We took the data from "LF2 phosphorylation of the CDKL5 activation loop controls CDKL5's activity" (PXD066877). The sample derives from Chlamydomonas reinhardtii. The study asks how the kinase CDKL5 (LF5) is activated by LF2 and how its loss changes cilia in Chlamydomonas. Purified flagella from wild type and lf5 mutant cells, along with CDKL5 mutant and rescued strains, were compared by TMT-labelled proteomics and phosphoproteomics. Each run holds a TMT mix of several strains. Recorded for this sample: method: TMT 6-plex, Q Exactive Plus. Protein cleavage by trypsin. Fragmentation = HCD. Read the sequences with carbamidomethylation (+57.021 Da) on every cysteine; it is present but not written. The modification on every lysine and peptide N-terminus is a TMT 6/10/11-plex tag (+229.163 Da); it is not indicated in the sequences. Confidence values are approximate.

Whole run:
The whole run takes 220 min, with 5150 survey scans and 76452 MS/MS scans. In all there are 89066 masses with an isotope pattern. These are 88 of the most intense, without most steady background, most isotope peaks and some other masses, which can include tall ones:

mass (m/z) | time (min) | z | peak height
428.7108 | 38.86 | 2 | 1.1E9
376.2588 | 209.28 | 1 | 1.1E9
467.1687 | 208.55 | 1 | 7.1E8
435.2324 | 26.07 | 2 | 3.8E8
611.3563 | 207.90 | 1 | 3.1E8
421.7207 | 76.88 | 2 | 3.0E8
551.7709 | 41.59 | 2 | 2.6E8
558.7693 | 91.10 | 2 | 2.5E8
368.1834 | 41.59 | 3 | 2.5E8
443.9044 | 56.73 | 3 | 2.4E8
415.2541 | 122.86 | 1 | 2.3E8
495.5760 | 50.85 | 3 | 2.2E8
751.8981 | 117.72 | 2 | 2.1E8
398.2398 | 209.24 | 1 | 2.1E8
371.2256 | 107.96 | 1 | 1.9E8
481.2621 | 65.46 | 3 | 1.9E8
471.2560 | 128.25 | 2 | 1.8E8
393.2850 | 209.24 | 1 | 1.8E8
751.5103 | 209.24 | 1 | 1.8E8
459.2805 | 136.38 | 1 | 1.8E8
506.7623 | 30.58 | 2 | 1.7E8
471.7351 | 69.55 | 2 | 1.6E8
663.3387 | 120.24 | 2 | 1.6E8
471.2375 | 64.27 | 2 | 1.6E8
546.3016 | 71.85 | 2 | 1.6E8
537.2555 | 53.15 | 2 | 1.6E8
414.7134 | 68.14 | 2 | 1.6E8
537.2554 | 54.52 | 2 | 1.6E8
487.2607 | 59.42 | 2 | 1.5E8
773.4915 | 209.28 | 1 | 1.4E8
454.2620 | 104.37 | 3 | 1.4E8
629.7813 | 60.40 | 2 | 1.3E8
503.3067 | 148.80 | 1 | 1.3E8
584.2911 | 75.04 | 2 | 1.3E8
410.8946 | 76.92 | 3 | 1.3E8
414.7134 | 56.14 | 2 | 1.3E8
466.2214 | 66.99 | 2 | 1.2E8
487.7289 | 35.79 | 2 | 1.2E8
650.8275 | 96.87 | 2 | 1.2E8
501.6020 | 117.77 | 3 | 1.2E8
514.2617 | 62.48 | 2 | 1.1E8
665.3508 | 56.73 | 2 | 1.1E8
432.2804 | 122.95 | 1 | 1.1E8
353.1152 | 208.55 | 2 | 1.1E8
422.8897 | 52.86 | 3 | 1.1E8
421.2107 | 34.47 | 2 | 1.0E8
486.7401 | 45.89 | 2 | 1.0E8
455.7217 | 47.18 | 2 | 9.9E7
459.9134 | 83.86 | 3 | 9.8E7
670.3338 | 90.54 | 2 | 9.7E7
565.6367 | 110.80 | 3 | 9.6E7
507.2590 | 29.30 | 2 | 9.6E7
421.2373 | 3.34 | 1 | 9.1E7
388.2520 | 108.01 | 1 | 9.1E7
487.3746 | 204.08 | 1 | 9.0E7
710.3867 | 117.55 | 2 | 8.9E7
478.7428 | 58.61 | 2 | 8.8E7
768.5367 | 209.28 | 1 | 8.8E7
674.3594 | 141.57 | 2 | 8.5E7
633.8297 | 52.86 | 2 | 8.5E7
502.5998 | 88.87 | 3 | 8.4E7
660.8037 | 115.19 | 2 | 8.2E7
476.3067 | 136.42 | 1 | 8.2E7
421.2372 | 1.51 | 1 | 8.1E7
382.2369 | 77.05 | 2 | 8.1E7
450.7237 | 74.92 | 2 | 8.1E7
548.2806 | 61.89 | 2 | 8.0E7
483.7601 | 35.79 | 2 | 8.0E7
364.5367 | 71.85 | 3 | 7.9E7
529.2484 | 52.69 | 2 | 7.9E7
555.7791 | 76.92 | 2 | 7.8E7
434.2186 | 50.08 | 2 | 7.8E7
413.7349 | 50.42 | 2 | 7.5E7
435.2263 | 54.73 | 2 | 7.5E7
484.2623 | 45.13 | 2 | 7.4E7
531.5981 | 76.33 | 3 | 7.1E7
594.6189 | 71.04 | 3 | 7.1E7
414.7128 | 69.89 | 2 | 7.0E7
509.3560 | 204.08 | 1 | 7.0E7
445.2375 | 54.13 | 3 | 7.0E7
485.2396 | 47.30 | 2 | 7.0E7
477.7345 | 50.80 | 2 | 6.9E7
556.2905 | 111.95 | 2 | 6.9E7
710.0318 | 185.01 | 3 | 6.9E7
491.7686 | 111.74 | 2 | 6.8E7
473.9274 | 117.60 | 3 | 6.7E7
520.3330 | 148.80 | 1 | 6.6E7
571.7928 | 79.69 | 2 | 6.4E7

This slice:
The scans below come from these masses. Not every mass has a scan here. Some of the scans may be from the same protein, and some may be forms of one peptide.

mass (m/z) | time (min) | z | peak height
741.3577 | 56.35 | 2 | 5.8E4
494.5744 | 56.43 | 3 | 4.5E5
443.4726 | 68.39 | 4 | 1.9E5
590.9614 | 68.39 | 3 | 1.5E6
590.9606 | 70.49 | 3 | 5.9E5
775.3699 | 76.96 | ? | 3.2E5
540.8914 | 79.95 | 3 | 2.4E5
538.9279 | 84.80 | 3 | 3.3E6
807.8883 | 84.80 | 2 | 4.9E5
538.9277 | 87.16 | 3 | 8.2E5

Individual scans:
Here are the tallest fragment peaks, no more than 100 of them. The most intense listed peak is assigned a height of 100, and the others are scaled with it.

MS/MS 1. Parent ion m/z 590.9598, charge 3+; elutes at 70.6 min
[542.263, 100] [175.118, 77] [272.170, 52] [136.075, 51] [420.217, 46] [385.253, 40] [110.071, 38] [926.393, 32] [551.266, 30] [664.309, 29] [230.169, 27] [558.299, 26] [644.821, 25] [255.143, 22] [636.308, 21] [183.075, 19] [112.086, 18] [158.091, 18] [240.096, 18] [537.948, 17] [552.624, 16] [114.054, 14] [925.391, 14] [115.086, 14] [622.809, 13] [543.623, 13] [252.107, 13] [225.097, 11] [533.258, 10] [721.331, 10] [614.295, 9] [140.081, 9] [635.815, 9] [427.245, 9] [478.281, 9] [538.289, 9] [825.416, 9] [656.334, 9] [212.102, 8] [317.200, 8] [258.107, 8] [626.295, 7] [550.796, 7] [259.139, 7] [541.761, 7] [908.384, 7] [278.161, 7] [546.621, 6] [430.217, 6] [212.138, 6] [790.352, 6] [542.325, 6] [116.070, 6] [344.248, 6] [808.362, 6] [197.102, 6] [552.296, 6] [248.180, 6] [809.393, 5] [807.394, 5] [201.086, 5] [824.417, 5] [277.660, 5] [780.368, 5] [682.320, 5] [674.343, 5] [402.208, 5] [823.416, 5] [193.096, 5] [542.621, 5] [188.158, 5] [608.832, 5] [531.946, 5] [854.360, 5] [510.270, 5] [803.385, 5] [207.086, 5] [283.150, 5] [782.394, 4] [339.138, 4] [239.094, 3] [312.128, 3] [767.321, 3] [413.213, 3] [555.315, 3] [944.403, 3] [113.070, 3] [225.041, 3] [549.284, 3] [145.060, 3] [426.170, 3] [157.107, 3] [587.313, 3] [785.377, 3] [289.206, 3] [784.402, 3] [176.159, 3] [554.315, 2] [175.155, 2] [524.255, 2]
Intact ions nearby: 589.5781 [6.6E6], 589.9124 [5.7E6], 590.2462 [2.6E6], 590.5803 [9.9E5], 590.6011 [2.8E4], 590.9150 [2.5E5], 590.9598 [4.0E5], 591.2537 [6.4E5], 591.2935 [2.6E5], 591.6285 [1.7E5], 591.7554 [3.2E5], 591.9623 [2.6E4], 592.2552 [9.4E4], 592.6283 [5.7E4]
Call: RATS(+79.97)SRESSDLPR
Probability correct: 0.45
Other possibilities: RATSS(+79.97)RESSDLPR 0.30; RAT(+79.97)SSRESSDLPR 0.25
Localization is not certain.
From: Uncharacterized protein (CHLRE_16g674600v5, A0A2K3CVH4)
Peak annotations for the leading candidate: [(112.086, "Imm-R-17"), (157.107, "y1-18"), (158.091, "y1-17"), (175.118, "y1"), (230.169, "tag ion"), (255.143, "y2-17"), (272.170, "y2"), (385.253, "y3"), (558.299, "prec-98^3+"), (587.313, "y5"), (644.821, "b10-98^2+"), (656.334, "y6-18"), (674.343, "y6"), (785.377, "y7-18"), (803.385, "y7")]

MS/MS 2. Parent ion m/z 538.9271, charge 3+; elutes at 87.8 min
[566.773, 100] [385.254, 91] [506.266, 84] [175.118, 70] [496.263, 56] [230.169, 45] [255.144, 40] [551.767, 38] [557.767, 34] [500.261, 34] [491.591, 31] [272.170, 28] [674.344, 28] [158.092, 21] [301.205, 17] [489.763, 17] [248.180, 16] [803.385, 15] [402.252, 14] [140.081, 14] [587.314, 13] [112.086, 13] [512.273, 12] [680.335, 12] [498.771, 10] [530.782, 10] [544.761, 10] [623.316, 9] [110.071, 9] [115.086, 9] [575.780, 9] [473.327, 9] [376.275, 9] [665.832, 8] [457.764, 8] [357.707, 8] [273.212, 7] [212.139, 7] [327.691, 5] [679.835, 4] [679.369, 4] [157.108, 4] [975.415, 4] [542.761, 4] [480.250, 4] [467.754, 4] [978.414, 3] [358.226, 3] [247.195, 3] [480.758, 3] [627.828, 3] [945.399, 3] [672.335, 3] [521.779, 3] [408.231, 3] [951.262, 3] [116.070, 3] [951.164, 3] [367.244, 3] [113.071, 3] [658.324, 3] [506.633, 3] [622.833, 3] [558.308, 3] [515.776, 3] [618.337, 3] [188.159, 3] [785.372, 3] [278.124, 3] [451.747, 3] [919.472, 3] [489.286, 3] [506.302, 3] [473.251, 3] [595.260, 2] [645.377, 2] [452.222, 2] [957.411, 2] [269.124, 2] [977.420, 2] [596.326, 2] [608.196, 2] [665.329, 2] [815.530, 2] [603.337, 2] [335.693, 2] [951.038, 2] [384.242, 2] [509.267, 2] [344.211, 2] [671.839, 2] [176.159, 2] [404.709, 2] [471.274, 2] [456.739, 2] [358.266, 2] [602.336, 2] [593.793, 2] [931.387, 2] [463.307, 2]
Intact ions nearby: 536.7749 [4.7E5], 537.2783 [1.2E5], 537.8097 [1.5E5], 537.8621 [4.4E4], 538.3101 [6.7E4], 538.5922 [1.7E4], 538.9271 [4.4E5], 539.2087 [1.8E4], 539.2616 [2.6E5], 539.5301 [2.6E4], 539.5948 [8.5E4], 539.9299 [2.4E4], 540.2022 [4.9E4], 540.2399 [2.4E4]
Call: ATSS(+79.97)RESSDLPR
Probability correct: 0.90
Other possibilities: ATS(+79.97)SRESSDLPR 0.10
Localization is not certain.
From: Uncharacterized protein (CHLRE_16g674600v5, A0A2K3CVH4)
Peak annotations for the leading candidate: [(112.086, "Imm-R-17"), (157.108, "y1-18"), (158.092, "y1-17"), (175.118, "y1"), (230.169, "tag ion"), (255.144, "y2-17"), (272.170, "y2"), (273.212, "a1"), (301.205, "b1"), (357.707, "b5-98^2+"), (367.244, "y3-18"), (384.242, "b2-18"), (385.254, "y3"), (402.252, "b2"), (471.274, "b3-18"), (480.250, "y8^2+"), (489.286, "b3"), (506.266, "prec-98^3+"), (558.308, "b4-98"), (566.773, "b9-98^2+"), (587.314, "y5"), (623.316, "b10-98^2+"), (671.839, "b11-98^2+"), (672.335, "b11-98^2+ iso1"), (674.344, "y6"), (785.372, "y7-18"), (803.385, "y7")]

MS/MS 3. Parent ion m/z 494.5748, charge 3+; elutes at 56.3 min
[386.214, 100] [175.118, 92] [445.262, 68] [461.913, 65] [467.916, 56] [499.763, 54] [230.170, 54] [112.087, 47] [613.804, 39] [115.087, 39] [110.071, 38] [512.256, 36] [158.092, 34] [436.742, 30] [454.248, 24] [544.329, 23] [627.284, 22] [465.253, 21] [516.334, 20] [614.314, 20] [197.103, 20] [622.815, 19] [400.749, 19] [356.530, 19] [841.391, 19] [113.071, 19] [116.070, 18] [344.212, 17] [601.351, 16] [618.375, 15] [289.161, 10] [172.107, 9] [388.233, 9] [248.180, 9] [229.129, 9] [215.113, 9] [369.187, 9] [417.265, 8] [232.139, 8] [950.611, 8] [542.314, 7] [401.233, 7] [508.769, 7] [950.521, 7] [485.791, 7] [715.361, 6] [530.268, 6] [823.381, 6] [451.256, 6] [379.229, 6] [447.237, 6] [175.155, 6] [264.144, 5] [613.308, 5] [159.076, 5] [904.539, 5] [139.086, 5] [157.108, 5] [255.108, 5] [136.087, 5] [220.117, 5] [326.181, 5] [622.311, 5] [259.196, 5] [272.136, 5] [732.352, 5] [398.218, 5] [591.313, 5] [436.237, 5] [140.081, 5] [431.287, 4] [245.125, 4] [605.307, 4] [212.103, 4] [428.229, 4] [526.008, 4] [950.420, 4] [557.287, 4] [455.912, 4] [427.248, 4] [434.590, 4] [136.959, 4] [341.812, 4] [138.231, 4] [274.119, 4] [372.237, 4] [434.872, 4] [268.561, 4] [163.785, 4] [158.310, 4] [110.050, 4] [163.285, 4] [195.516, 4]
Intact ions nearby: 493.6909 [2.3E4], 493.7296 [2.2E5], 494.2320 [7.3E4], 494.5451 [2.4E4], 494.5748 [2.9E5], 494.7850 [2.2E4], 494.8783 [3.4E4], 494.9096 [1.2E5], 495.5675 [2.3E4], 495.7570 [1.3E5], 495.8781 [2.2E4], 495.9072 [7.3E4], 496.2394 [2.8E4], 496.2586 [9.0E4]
Call: GGTVGRDGS(+79.97)PGGR
Probability correct: 0.99
Other possibilities: none found
From: Uncharacterized protein (CHLRE_16g674600v5, A0A2K3CVH4)
Peak annotations: [(112.087, "Imm-R-17"), (157.108, "y1-18"), (158.092, "y1-17"), (159.076, "int. GT"), (175.118, "y1"), (212.103, "int. PGG"), (215.113, "y2-17"), (230.170, "tag ion"), (232.139, "y2"), (259.196, "a1"), (272.136, "y3-17"), (289.161, "y3"), (344.212, "b2"), (369.187, "y4-17"), (379.229, "b6^2+"), (386.214, "y4"), (417.265, "a3"), (427.248, "b3-18"), (428.229, "b7-17^2+"), (436.742, "b7^2+"), (445.262, "b3"), (461.913, "prec-98^3+"), (465.253, "b8^2+"), (499.763, "b9-98^2+"), (512.256, "y6-98"), (516.334, "a4"), (544.329, "b4"), (601.351, "b5"), (605.307, "b12-98^2+"), (627.284, "y7-98")]

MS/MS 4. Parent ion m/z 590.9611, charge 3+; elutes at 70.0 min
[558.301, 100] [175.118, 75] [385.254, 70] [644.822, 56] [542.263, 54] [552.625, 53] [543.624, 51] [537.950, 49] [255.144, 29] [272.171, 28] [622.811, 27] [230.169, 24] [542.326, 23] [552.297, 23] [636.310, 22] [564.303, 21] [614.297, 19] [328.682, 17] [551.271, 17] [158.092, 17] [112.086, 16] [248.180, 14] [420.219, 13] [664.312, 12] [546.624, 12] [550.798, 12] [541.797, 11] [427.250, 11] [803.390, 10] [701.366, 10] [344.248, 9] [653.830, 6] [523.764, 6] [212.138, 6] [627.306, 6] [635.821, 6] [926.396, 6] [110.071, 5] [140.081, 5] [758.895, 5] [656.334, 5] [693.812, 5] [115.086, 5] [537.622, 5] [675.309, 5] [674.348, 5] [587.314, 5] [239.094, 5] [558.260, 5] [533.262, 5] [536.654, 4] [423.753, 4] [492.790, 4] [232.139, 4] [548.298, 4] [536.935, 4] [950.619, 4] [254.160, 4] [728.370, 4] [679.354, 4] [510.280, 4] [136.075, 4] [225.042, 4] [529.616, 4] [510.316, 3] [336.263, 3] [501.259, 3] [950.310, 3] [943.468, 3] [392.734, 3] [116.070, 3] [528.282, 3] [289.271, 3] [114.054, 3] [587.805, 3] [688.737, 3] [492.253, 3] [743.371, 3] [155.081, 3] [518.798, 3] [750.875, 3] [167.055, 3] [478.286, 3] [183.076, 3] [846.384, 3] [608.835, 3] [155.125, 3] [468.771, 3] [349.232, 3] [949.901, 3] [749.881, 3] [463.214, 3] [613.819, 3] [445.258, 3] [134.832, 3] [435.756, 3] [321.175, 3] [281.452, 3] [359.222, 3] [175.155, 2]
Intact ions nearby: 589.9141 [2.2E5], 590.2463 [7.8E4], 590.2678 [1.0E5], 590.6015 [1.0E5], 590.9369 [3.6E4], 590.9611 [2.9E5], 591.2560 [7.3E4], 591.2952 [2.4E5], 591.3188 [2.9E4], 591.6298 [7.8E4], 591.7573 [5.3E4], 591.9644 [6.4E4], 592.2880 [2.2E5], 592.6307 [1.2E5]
Compared with scan 2, this peptide measures about 156.10 Da heavier. Shared peaks include that scan's y1, y2, y3, y5, y6 and y7.
Call: RATS(+79.97)SRESSDLPR
Probability correct: 0.65
Other possibilities: RAT(+79.97)SSRESSDLPR 0.25; RATSS(+79.97)RESSDLPR 0.05
Localization is not certain.
From: Uncharacterized protein (CHLRE_16g674600v5, A0A2K3CVH4)
Peak annotations for the leading candidate: [(112.086, "Imm-R-17"), (158.092, "y1-17"), (175.118, "y1"), (230.169, "tag ion"), (254.160, "y2-18"), (255.144, "y2-17"), (272.171, "y2"), (385.254, "y3"), (435.756, "b6-98^2+"), (523.764, "y9^2+"), (558.301, "prec-98^3+"), (587.314, "y5"), (627.306, "b9-18^2+"), (636.310, "b9^2+"), (644.822, "b10-98^2+"), (656.334, "y6-18"), (674.348, "y6"), (693.812, "b10^2+"), (701.366, "b11-98^2+"), (749.881, "b12-98^2+"), (803.390, "y7")]

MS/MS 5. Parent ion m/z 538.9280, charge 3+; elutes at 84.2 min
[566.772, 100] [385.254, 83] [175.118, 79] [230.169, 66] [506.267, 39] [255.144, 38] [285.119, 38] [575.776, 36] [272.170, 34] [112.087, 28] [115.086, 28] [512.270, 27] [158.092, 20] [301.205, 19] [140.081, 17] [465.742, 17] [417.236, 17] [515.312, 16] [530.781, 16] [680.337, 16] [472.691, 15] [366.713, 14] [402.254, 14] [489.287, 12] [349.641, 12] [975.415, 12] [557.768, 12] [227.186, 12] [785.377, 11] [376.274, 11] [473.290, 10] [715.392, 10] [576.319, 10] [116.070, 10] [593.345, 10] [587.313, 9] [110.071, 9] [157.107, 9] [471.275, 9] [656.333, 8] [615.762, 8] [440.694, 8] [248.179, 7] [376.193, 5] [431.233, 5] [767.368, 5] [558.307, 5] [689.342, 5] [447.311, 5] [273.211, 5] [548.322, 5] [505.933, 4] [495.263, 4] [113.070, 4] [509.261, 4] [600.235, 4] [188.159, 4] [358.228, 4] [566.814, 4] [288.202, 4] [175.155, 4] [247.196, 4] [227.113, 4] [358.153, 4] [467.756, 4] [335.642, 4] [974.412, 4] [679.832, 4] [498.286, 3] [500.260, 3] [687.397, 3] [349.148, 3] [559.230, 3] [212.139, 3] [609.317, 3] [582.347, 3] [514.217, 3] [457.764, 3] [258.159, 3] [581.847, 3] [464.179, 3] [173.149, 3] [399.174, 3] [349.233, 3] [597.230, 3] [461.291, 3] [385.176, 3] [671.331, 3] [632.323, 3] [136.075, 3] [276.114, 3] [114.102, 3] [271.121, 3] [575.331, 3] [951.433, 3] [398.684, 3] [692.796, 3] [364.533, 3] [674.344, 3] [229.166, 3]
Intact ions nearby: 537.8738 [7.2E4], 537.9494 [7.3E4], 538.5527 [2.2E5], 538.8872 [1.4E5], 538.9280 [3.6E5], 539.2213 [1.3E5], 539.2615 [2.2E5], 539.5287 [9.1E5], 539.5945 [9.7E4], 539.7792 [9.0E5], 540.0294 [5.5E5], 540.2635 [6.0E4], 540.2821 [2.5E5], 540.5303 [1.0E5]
Same precursor as scan 2, but 4 min earlier. A modification may sit on another residue here, which would move the fragments between the two sites. The peaks in common include that scan's b1, b2, b3, y1, y2, y3 and y5.
Call: ATSSRES(+79.97)SDLPR
Probability correct: 0.98
Other possibilities: none found
From: Uncharacterized protein (CHLRE_16g674600v5, A0A2K3CVH4)
Peak annotations: [(112.087, "Imm-R-17"), (157.107, "y1-18"), (158.092, "y1-17"), (175.118, "y1"), (230.169, "tag ion"), (255.144, "y2-17"), (272.170, "y2"), (273.211, "a1"), (301.205, "b1"), (366.713, "b5^2+"), (385.254, "y3"), (402.254, "b2"), (431.233, "b6^2+"), (461.291, "a3"), (465.742, "b7-98^2+"), (471.275, "b3-18"), (489.287, "b3"), (506.267, "prec-98^3+"), (509.261, "b8-98^2+"), (548.322, "a4"), (558.307, "b4-18"), (566.772, "b9-98^2+"), (576.319, "b4"), (587.313, "y5"), (615.762, "b9^2+"), (656.333, "y6-98"), (715.392, "b5-17"), (785.377, "y7-98")]

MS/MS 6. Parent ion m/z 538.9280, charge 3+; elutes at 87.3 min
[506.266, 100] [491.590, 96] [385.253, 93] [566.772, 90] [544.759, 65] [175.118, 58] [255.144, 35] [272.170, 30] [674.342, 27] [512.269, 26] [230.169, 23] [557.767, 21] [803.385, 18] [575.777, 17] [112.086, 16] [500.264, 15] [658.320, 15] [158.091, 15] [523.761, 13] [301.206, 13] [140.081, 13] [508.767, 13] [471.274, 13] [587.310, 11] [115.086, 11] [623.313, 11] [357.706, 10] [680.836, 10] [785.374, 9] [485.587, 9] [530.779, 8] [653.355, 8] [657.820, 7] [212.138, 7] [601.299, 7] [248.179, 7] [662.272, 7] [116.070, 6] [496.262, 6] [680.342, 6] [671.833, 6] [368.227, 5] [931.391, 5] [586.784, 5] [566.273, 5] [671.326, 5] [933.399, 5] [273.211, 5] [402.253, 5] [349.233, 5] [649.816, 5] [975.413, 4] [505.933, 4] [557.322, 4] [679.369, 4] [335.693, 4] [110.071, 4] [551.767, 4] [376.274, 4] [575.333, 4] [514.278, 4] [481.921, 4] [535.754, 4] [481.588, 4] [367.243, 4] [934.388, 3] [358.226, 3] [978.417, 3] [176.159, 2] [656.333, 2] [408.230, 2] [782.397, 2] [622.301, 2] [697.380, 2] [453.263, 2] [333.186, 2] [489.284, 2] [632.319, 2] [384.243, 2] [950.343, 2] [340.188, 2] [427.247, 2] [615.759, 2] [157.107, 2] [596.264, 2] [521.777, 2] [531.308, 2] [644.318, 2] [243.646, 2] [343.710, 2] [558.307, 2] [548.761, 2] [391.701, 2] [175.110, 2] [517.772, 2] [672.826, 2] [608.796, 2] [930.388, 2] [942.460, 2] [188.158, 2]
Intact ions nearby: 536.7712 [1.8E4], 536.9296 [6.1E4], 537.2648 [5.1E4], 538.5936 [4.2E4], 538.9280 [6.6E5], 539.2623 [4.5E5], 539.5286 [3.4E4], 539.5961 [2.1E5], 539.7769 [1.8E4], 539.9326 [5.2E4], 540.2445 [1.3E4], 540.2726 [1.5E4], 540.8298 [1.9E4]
The same precursor as scan 5, but 3 min later. A modification may sit on another residue here, which would move the fragments between the two sites. The peaks in common include scan 5's b1, b2, b9^2+, y1, y2, y3 and y5.
Call: ATS(+79.97)SRESSDLPR
Probability correct: 0.65
Other possibilities: ATSS(+79.97)RESSDLPR 0.30
Localization is not certain.
From: Uncharacterized protein (CHLRE_16g674600v5, A0A2K3CVH4)
Peak annotations for the leading candidate: [(112.086, "Imm-R-17"), (157.107, "y1-18"), (158.091, "y1-17"), (175.118, "y1"), (230.169, "tag ion"), (255.144, "y2-17"), (272.170, "y2"), (273.211, "a1"), (301.206, "b1"), (357.706, "b5-98^2+"), (367.243, "y3-18"), (368.227, "y3-17"), (384.243, "b2-18"), (385.253, "y3"), (402.253, "b2"), (471.274, "b3-98"), (506.266, "prec-98^3+"), (523.761, "y9^2+"), (558.307, "b4-98"), (566.772, "b9-98^2+"), (587.310, "y5"), (608.796, "y11-98^2+"), (615.759, "b9^2+"), (623.313, "b10-98^2+"), (656.333, "y6-18"), (674.342, "y6"), (785.374, "y7-18"), (803.385, "y7"), (942.460, "y8-17")]

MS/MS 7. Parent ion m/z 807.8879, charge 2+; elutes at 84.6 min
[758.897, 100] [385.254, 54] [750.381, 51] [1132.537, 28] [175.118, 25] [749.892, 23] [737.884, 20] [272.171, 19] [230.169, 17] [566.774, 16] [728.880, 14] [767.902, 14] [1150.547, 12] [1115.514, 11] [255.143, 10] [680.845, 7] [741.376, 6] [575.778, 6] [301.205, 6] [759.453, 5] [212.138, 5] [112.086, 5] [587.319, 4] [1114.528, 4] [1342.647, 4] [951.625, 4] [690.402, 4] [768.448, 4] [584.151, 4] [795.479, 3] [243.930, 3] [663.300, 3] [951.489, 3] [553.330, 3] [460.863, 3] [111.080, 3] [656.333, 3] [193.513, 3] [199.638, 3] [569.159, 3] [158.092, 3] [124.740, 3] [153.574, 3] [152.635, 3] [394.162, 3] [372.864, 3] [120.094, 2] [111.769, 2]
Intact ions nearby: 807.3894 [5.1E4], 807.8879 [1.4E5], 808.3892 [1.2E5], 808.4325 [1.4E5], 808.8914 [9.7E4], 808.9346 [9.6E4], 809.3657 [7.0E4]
The same neutral mass as scan 5, in a different charge state and at about the same time. The peaks in common include scan 5's b1, y1, y2, y3 and y5.
Call: ATSSRES(+79.97)SDLPR
Probability correct: 0.60
Other possibilities: ATSSRESS(+79.97)DLPR 0.10; ATSS(+79.97)RESSDLPR 0.10; ATS(+79.97)SRESSDLPR 0.10
Localization is not certain.
From: Uncharacterized protein (CHLRE_16g674600v5, A0A2K3CVH4)
Peak annotations for the leading candidate: [(112.086, "Imm-R-17"), (158.092, "y1-17"), (175.118, "y1"), (230.169, "tag ion"), (255.143, "y2-17"), (272.171, "y2"), (301.205, "b1"), (385.254, "y3"), (566.774, "b9-98^2+"), (587.319, "y5"), (656.333, "y6-98"), (663.300, "b10-18^2+"), (758.897, "prec-98^2+"), (1132.537, "b9-98")]

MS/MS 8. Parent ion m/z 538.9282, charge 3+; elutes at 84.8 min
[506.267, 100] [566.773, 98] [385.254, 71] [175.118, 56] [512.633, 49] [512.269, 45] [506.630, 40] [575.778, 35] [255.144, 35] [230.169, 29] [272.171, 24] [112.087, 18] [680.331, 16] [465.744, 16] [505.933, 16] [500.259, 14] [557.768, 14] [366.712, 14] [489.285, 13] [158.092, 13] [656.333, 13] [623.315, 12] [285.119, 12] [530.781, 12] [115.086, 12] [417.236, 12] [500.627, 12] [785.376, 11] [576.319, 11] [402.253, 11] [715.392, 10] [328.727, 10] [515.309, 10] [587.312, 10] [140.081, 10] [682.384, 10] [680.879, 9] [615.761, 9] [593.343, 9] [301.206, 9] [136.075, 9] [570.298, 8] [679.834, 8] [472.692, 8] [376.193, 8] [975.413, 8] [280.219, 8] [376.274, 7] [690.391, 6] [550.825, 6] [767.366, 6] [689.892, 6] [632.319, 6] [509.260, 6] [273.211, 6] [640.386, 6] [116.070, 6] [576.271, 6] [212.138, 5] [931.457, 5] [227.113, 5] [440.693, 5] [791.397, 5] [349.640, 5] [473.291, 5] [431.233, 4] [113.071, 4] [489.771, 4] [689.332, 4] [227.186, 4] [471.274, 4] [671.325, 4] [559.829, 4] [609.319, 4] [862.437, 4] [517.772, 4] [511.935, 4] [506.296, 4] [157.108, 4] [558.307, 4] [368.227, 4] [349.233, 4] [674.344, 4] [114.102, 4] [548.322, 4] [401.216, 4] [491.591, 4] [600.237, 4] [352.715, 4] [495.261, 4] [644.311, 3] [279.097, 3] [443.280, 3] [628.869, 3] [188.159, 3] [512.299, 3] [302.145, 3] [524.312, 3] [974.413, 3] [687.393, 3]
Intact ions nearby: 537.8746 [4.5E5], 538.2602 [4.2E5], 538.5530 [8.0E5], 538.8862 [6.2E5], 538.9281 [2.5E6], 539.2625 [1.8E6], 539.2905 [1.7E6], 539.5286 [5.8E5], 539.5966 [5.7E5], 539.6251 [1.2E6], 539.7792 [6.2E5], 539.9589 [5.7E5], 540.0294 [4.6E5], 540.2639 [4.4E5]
The same precursor as scan 5. Shared peaks include scan 5's b4, b5^2+, b6^2+, b9^2+, y1, y2, y3 and y5.
Call: ATSSRES(+79.97)SDLPR
Probability correct: 0.99
Other possibilities: none found
From: Uncharacterized protein (CHLRE_16g674600v5, A0A2K3CVH4)
Peak annotations: [(112.087, "Imm-R-17"), (157.108, "y1-18"), (158.092, "y1-17"), (175.118, "y1"), (230.169, "tag ion"), (255.144, "y2-17"), (272.171, "y2"), (273.211, "a1"), (301.206, "b1"), (366.712, "b5^2+"), (368.227, "y3-17"), (385.254, "y3"), (402.253, "b2"), (431.233, "b6^2+"), (465.744, "b7-98^2+"), (471.274, "b3-18"), (489.285, "b3"), (506.267, "prec-98^3+"), (509.260, "b8-98^2+"), (548.322, "a4"), (558.307, "b4-18"), (566.773, "b9-98^2+"), (576.319, "b4"), (587.312, "y5"), (615.761, "b9^2+"), (623.315, "b10-98^2+"), (656.333, "y6-98"), (715.392, "b5-17"), (785.376, "y7-98")]

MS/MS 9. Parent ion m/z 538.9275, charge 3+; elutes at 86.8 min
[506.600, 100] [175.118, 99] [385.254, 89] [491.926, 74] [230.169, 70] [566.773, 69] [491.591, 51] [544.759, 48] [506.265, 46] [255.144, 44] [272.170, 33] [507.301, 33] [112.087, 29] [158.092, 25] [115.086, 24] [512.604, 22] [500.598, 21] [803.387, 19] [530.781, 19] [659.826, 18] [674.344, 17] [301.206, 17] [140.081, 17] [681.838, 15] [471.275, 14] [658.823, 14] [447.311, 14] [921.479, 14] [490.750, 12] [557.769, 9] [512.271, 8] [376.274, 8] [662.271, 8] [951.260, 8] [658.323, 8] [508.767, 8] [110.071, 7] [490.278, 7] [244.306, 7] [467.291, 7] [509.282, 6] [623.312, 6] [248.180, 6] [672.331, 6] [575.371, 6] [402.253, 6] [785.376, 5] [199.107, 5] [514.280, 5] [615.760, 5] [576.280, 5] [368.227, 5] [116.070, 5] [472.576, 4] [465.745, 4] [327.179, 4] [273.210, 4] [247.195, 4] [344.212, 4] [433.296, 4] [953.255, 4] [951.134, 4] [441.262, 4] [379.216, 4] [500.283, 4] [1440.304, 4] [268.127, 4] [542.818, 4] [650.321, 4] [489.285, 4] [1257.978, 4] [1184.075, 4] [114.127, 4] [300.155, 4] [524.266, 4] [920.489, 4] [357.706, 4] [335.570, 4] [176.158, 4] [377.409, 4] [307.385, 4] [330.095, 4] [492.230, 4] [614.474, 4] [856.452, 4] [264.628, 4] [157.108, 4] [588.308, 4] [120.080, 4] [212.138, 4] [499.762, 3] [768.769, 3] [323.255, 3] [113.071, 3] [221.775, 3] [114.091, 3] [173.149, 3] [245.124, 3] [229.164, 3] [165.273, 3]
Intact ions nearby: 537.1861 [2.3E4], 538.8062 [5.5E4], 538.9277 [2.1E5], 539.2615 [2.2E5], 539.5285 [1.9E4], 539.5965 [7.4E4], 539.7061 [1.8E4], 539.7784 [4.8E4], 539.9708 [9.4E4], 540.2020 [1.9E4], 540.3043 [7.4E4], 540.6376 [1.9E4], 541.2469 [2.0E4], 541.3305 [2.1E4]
Same precursor as scan 2. Shared peaks include that scan's b1, b2, b3, y1, y2, y3, y6 and y7.
Call: ATSS(+79.97)RESSDLPR
Probability correct: 0.90
Other possibilities: ATS(+79.97)SRESSDLPR 0.10
Localization is not certain.
From: Uncharacterized protein (CHLRE_16g674600v5, A0A2K3CVH4)
Peak annotations for the leading candidate: [(112.087, "Imm-R-17"), (157.108, "y1-18"), (158.092, "y1-17"), (175.118, "y1"), (230.169, "tag ion"), (255.144, "y2-17"), (272.170, "y2"), (273.210, "a1"), (301.206, "b1"), (357.706, "b5-98^2+"), (368.227, "y3-17"), (385.254, "y3"), (402.253, "b2"), (465.745, "b7-98^2+"), (471.275, "b3-18"), (489.285, "b3"), (500.283, "y4"), (506.265, "prec-98^3+"), (566.773, "b9-98^2+"), (615.760, "b9^2+"), (623.312, "b10-98^2+"), (674.344, "y6"), (785.376, "y7-18"), (803.387, "y7")]

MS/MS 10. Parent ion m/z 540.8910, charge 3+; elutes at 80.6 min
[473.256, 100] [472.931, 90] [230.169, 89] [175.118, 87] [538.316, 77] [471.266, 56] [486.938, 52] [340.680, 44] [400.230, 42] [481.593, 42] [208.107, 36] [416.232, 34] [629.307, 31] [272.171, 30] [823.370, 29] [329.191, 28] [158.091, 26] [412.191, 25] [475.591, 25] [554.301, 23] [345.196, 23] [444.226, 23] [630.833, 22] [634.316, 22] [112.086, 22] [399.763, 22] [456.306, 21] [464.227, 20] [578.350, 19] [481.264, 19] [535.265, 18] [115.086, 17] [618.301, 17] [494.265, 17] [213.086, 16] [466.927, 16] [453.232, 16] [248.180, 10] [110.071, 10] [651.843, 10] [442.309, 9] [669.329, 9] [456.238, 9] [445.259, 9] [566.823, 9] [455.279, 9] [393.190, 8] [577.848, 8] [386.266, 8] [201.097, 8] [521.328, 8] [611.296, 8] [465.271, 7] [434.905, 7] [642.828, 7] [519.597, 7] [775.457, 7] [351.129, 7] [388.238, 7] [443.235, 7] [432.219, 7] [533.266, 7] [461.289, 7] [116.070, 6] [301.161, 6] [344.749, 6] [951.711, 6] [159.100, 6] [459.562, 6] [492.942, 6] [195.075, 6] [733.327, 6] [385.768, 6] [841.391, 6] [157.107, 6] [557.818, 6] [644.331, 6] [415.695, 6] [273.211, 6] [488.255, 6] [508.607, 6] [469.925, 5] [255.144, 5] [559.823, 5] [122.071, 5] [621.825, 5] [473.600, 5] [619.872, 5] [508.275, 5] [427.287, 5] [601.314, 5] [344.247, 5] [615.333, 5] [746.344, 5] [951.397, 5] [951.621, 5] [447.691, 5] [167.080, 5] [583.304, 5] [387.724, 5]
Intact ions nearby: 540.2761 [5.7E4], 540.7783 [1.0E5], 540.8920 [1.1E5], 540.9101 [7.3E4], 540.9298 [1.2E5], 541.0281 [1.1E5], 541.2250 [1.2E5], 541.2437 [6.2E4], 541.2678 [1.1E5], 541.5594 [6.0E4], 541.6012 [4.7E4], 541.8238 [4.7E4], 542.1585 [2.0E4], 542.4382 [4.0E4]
Call: DAGSS(+79.97)PDM(+15.99)AAAM(+15.99)R
Probability correct: 0.75
Other possibilities: DAGS(+79.97)SPDM(+15.99)AAAM(+15.99)R 0.20
Localization is not certain.
From: Uncharacterized protein (CHLRE_16g674600v5, A0A2K3CVH4)
Peak annotations for the leading candidate: [(112.086, "Imm-R-17"), (157.107, "y1-18"), (158.091, "y1-17"), (175.118, "y1"), (230.169, "tag ion"), (329.191, "y3-64"), (345.196, "b1"), (388.238, "a2"), (393.190, "y3"), (400.230, "y4-64"), (415.695, "y8-64^2+"), (416.232, "b2"), (445.259, "a3"), (447.691, "y8^2+"), (464.227, "y4"), (471.266, "y5-64"), (473.256, "b3"), (535.265, "y5"), (618.301, "y6-64"), (629.307, "b5-98"), (733.327, "y7-64"), (841.391, "b7-98")]

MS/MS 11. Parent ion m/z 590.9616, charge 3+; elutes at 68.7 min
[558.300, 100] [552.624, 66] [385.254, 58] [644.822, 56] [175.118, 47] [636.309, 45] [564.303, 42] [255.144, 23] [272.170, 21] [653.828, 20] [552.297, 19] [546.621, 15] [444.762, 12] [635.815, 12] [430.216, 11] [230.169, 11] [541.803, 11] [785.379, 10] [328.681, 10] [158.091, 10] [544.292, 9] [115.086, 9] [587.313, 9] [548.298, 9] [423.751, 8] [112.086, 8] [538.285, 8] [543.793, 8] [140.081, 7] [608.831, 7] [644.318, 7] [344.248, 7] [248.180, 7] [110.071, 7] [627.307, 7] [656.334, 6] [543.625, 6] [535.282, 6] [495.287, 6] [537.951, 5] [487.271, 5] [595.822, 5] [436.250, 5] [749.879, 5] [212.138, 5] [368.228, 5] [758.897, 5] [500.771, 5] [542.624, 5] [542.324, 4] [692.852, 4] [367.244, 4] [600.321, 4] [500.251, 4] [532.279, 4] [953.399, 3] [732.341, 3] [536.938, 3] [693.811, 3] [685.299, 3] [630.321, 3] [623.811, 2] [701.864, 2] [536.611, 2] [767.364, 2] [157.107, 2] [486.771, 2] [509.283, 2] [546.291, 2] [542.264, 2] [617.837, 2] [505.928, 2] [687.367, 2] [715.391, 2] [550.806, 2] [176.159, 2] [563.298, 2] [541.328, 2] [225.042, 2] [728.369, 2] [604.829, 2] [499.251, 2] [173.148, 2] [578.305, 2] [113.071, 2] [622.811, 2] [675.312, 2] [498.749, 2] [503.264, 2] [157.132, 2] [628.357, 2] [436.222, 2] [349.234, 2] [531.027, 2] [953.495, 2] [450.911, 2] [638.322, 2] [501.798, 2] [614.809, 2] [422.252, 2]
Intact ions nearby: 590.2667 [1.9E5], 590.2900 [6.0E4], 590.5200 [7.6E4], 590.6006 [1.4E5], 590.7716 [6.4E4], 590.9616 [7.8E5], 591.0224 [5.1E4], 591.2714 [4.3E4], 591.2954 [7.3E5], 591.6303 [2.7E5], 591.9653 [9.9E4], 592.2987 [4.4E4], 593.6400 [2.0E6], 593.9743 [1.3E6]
Compared with scan 8, this peptide measures about 156.10 Da heavier. Shared peaks include scan 8's y1, y2, y3 and y5. Shifted by that mass, divided by the ion's charge: scan 8's b5^2+ to 444.762 (b6^2+ here), b6^2+ to 509.283 (b7^2+ here), b9^2+ to 693.811 (b10^2+ here).
Call: RATSSRES(+79.97)SDLPR
Probability correct: 0.95
Other possibilities: none found
From: Uncharacterized protein (CHLRE_16g674600v5, A0A2K3CVH4)
Peak annotations: [(112.086, "Imm-R-17"), (157.107, "y1-18"), (158.091, "y1-17"), (175.118, "y1"), (230.169, "tag ion"), (255.144, "y2-17"), (272.170, "y2"), (367.244, "y3-18"), (368.228, "y3-17"), (385.254, "y3"), (436.250, "b6-17^2+"), (444.762, "b6^2+"), (500.771, "b7-17^2+"), (509.283, "b7^2+"), (541.328, "b3-17"), (543.793, "b8-98^2+"), (544.292, "b8-98^2+ iso1"), (558.300, "prec-98^3+"), (587.313, "y5"), (628.357, "b4-17"), (644.318, "y12-98^2+"), (644.822, "b10-98^2+"), (656.334, "y6-98"), (685.299, "b10-17^2+"), (693.811, "b10^2+"), (715.391, "b5-17"), (785.379, "y7-98")]

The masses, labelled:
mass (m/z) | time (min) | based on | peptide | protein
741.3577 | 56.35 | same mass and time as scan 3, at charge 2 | GGTVGRDGS(+79.97)PGGR | Uncharacterized protein (A0A2K3CVH4)
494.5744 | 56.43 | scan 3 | GGTVGRDGS(+79.97)PGGR | Uncharacterized protein (A0A2K3CVH4)
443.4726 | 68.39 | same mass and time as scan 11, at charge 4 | RATSSRES(+79.97)SDLPR | Uncharacterized protein (A0A2K3CVH4)
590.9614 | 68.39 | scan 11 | RATSSRES(+79.97)SDLPR | Uncharacterized protein (A0A2K3CVH4)
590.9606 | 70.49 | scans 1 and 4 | RATS(+79.97)SRESSDLPR (site uncertain) | Uncharacterized protein (A0A2K3CVH4)
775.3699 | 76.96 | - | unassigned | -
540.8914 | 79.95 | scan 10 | DAGSS(+79.97)PDM(+15.99)AAAM(+15.99)R (site uncertain) | Uncharacterized protein (A0A2K3CVH4)
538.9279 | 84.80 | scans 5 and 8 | ATSSRES(+79.97)SDLPR | Uncharacterized protein (A0A2K3CVH4)
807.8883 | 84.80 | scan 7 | ATSSRES(+79.97)SDLPR (site uncertain) | Uncharacterized protein (A0A2K3CVH4)
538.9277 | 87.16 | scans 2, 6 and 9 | ATSS(+79.97)RESSDLPR (site uncertain) | Uncharacterized protein (A0A2K3CVH4)

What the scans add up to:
- Scans 1, 2, 3, 4, 5, 6, 7, 8, 9, 10 and 11: 4 peptides of Uncharacterized protein (CHLRE_16g674600v5, A0A2K3CVH4). These scans cover residues 35-47, 206-218 and 306-318 of its 652 residues.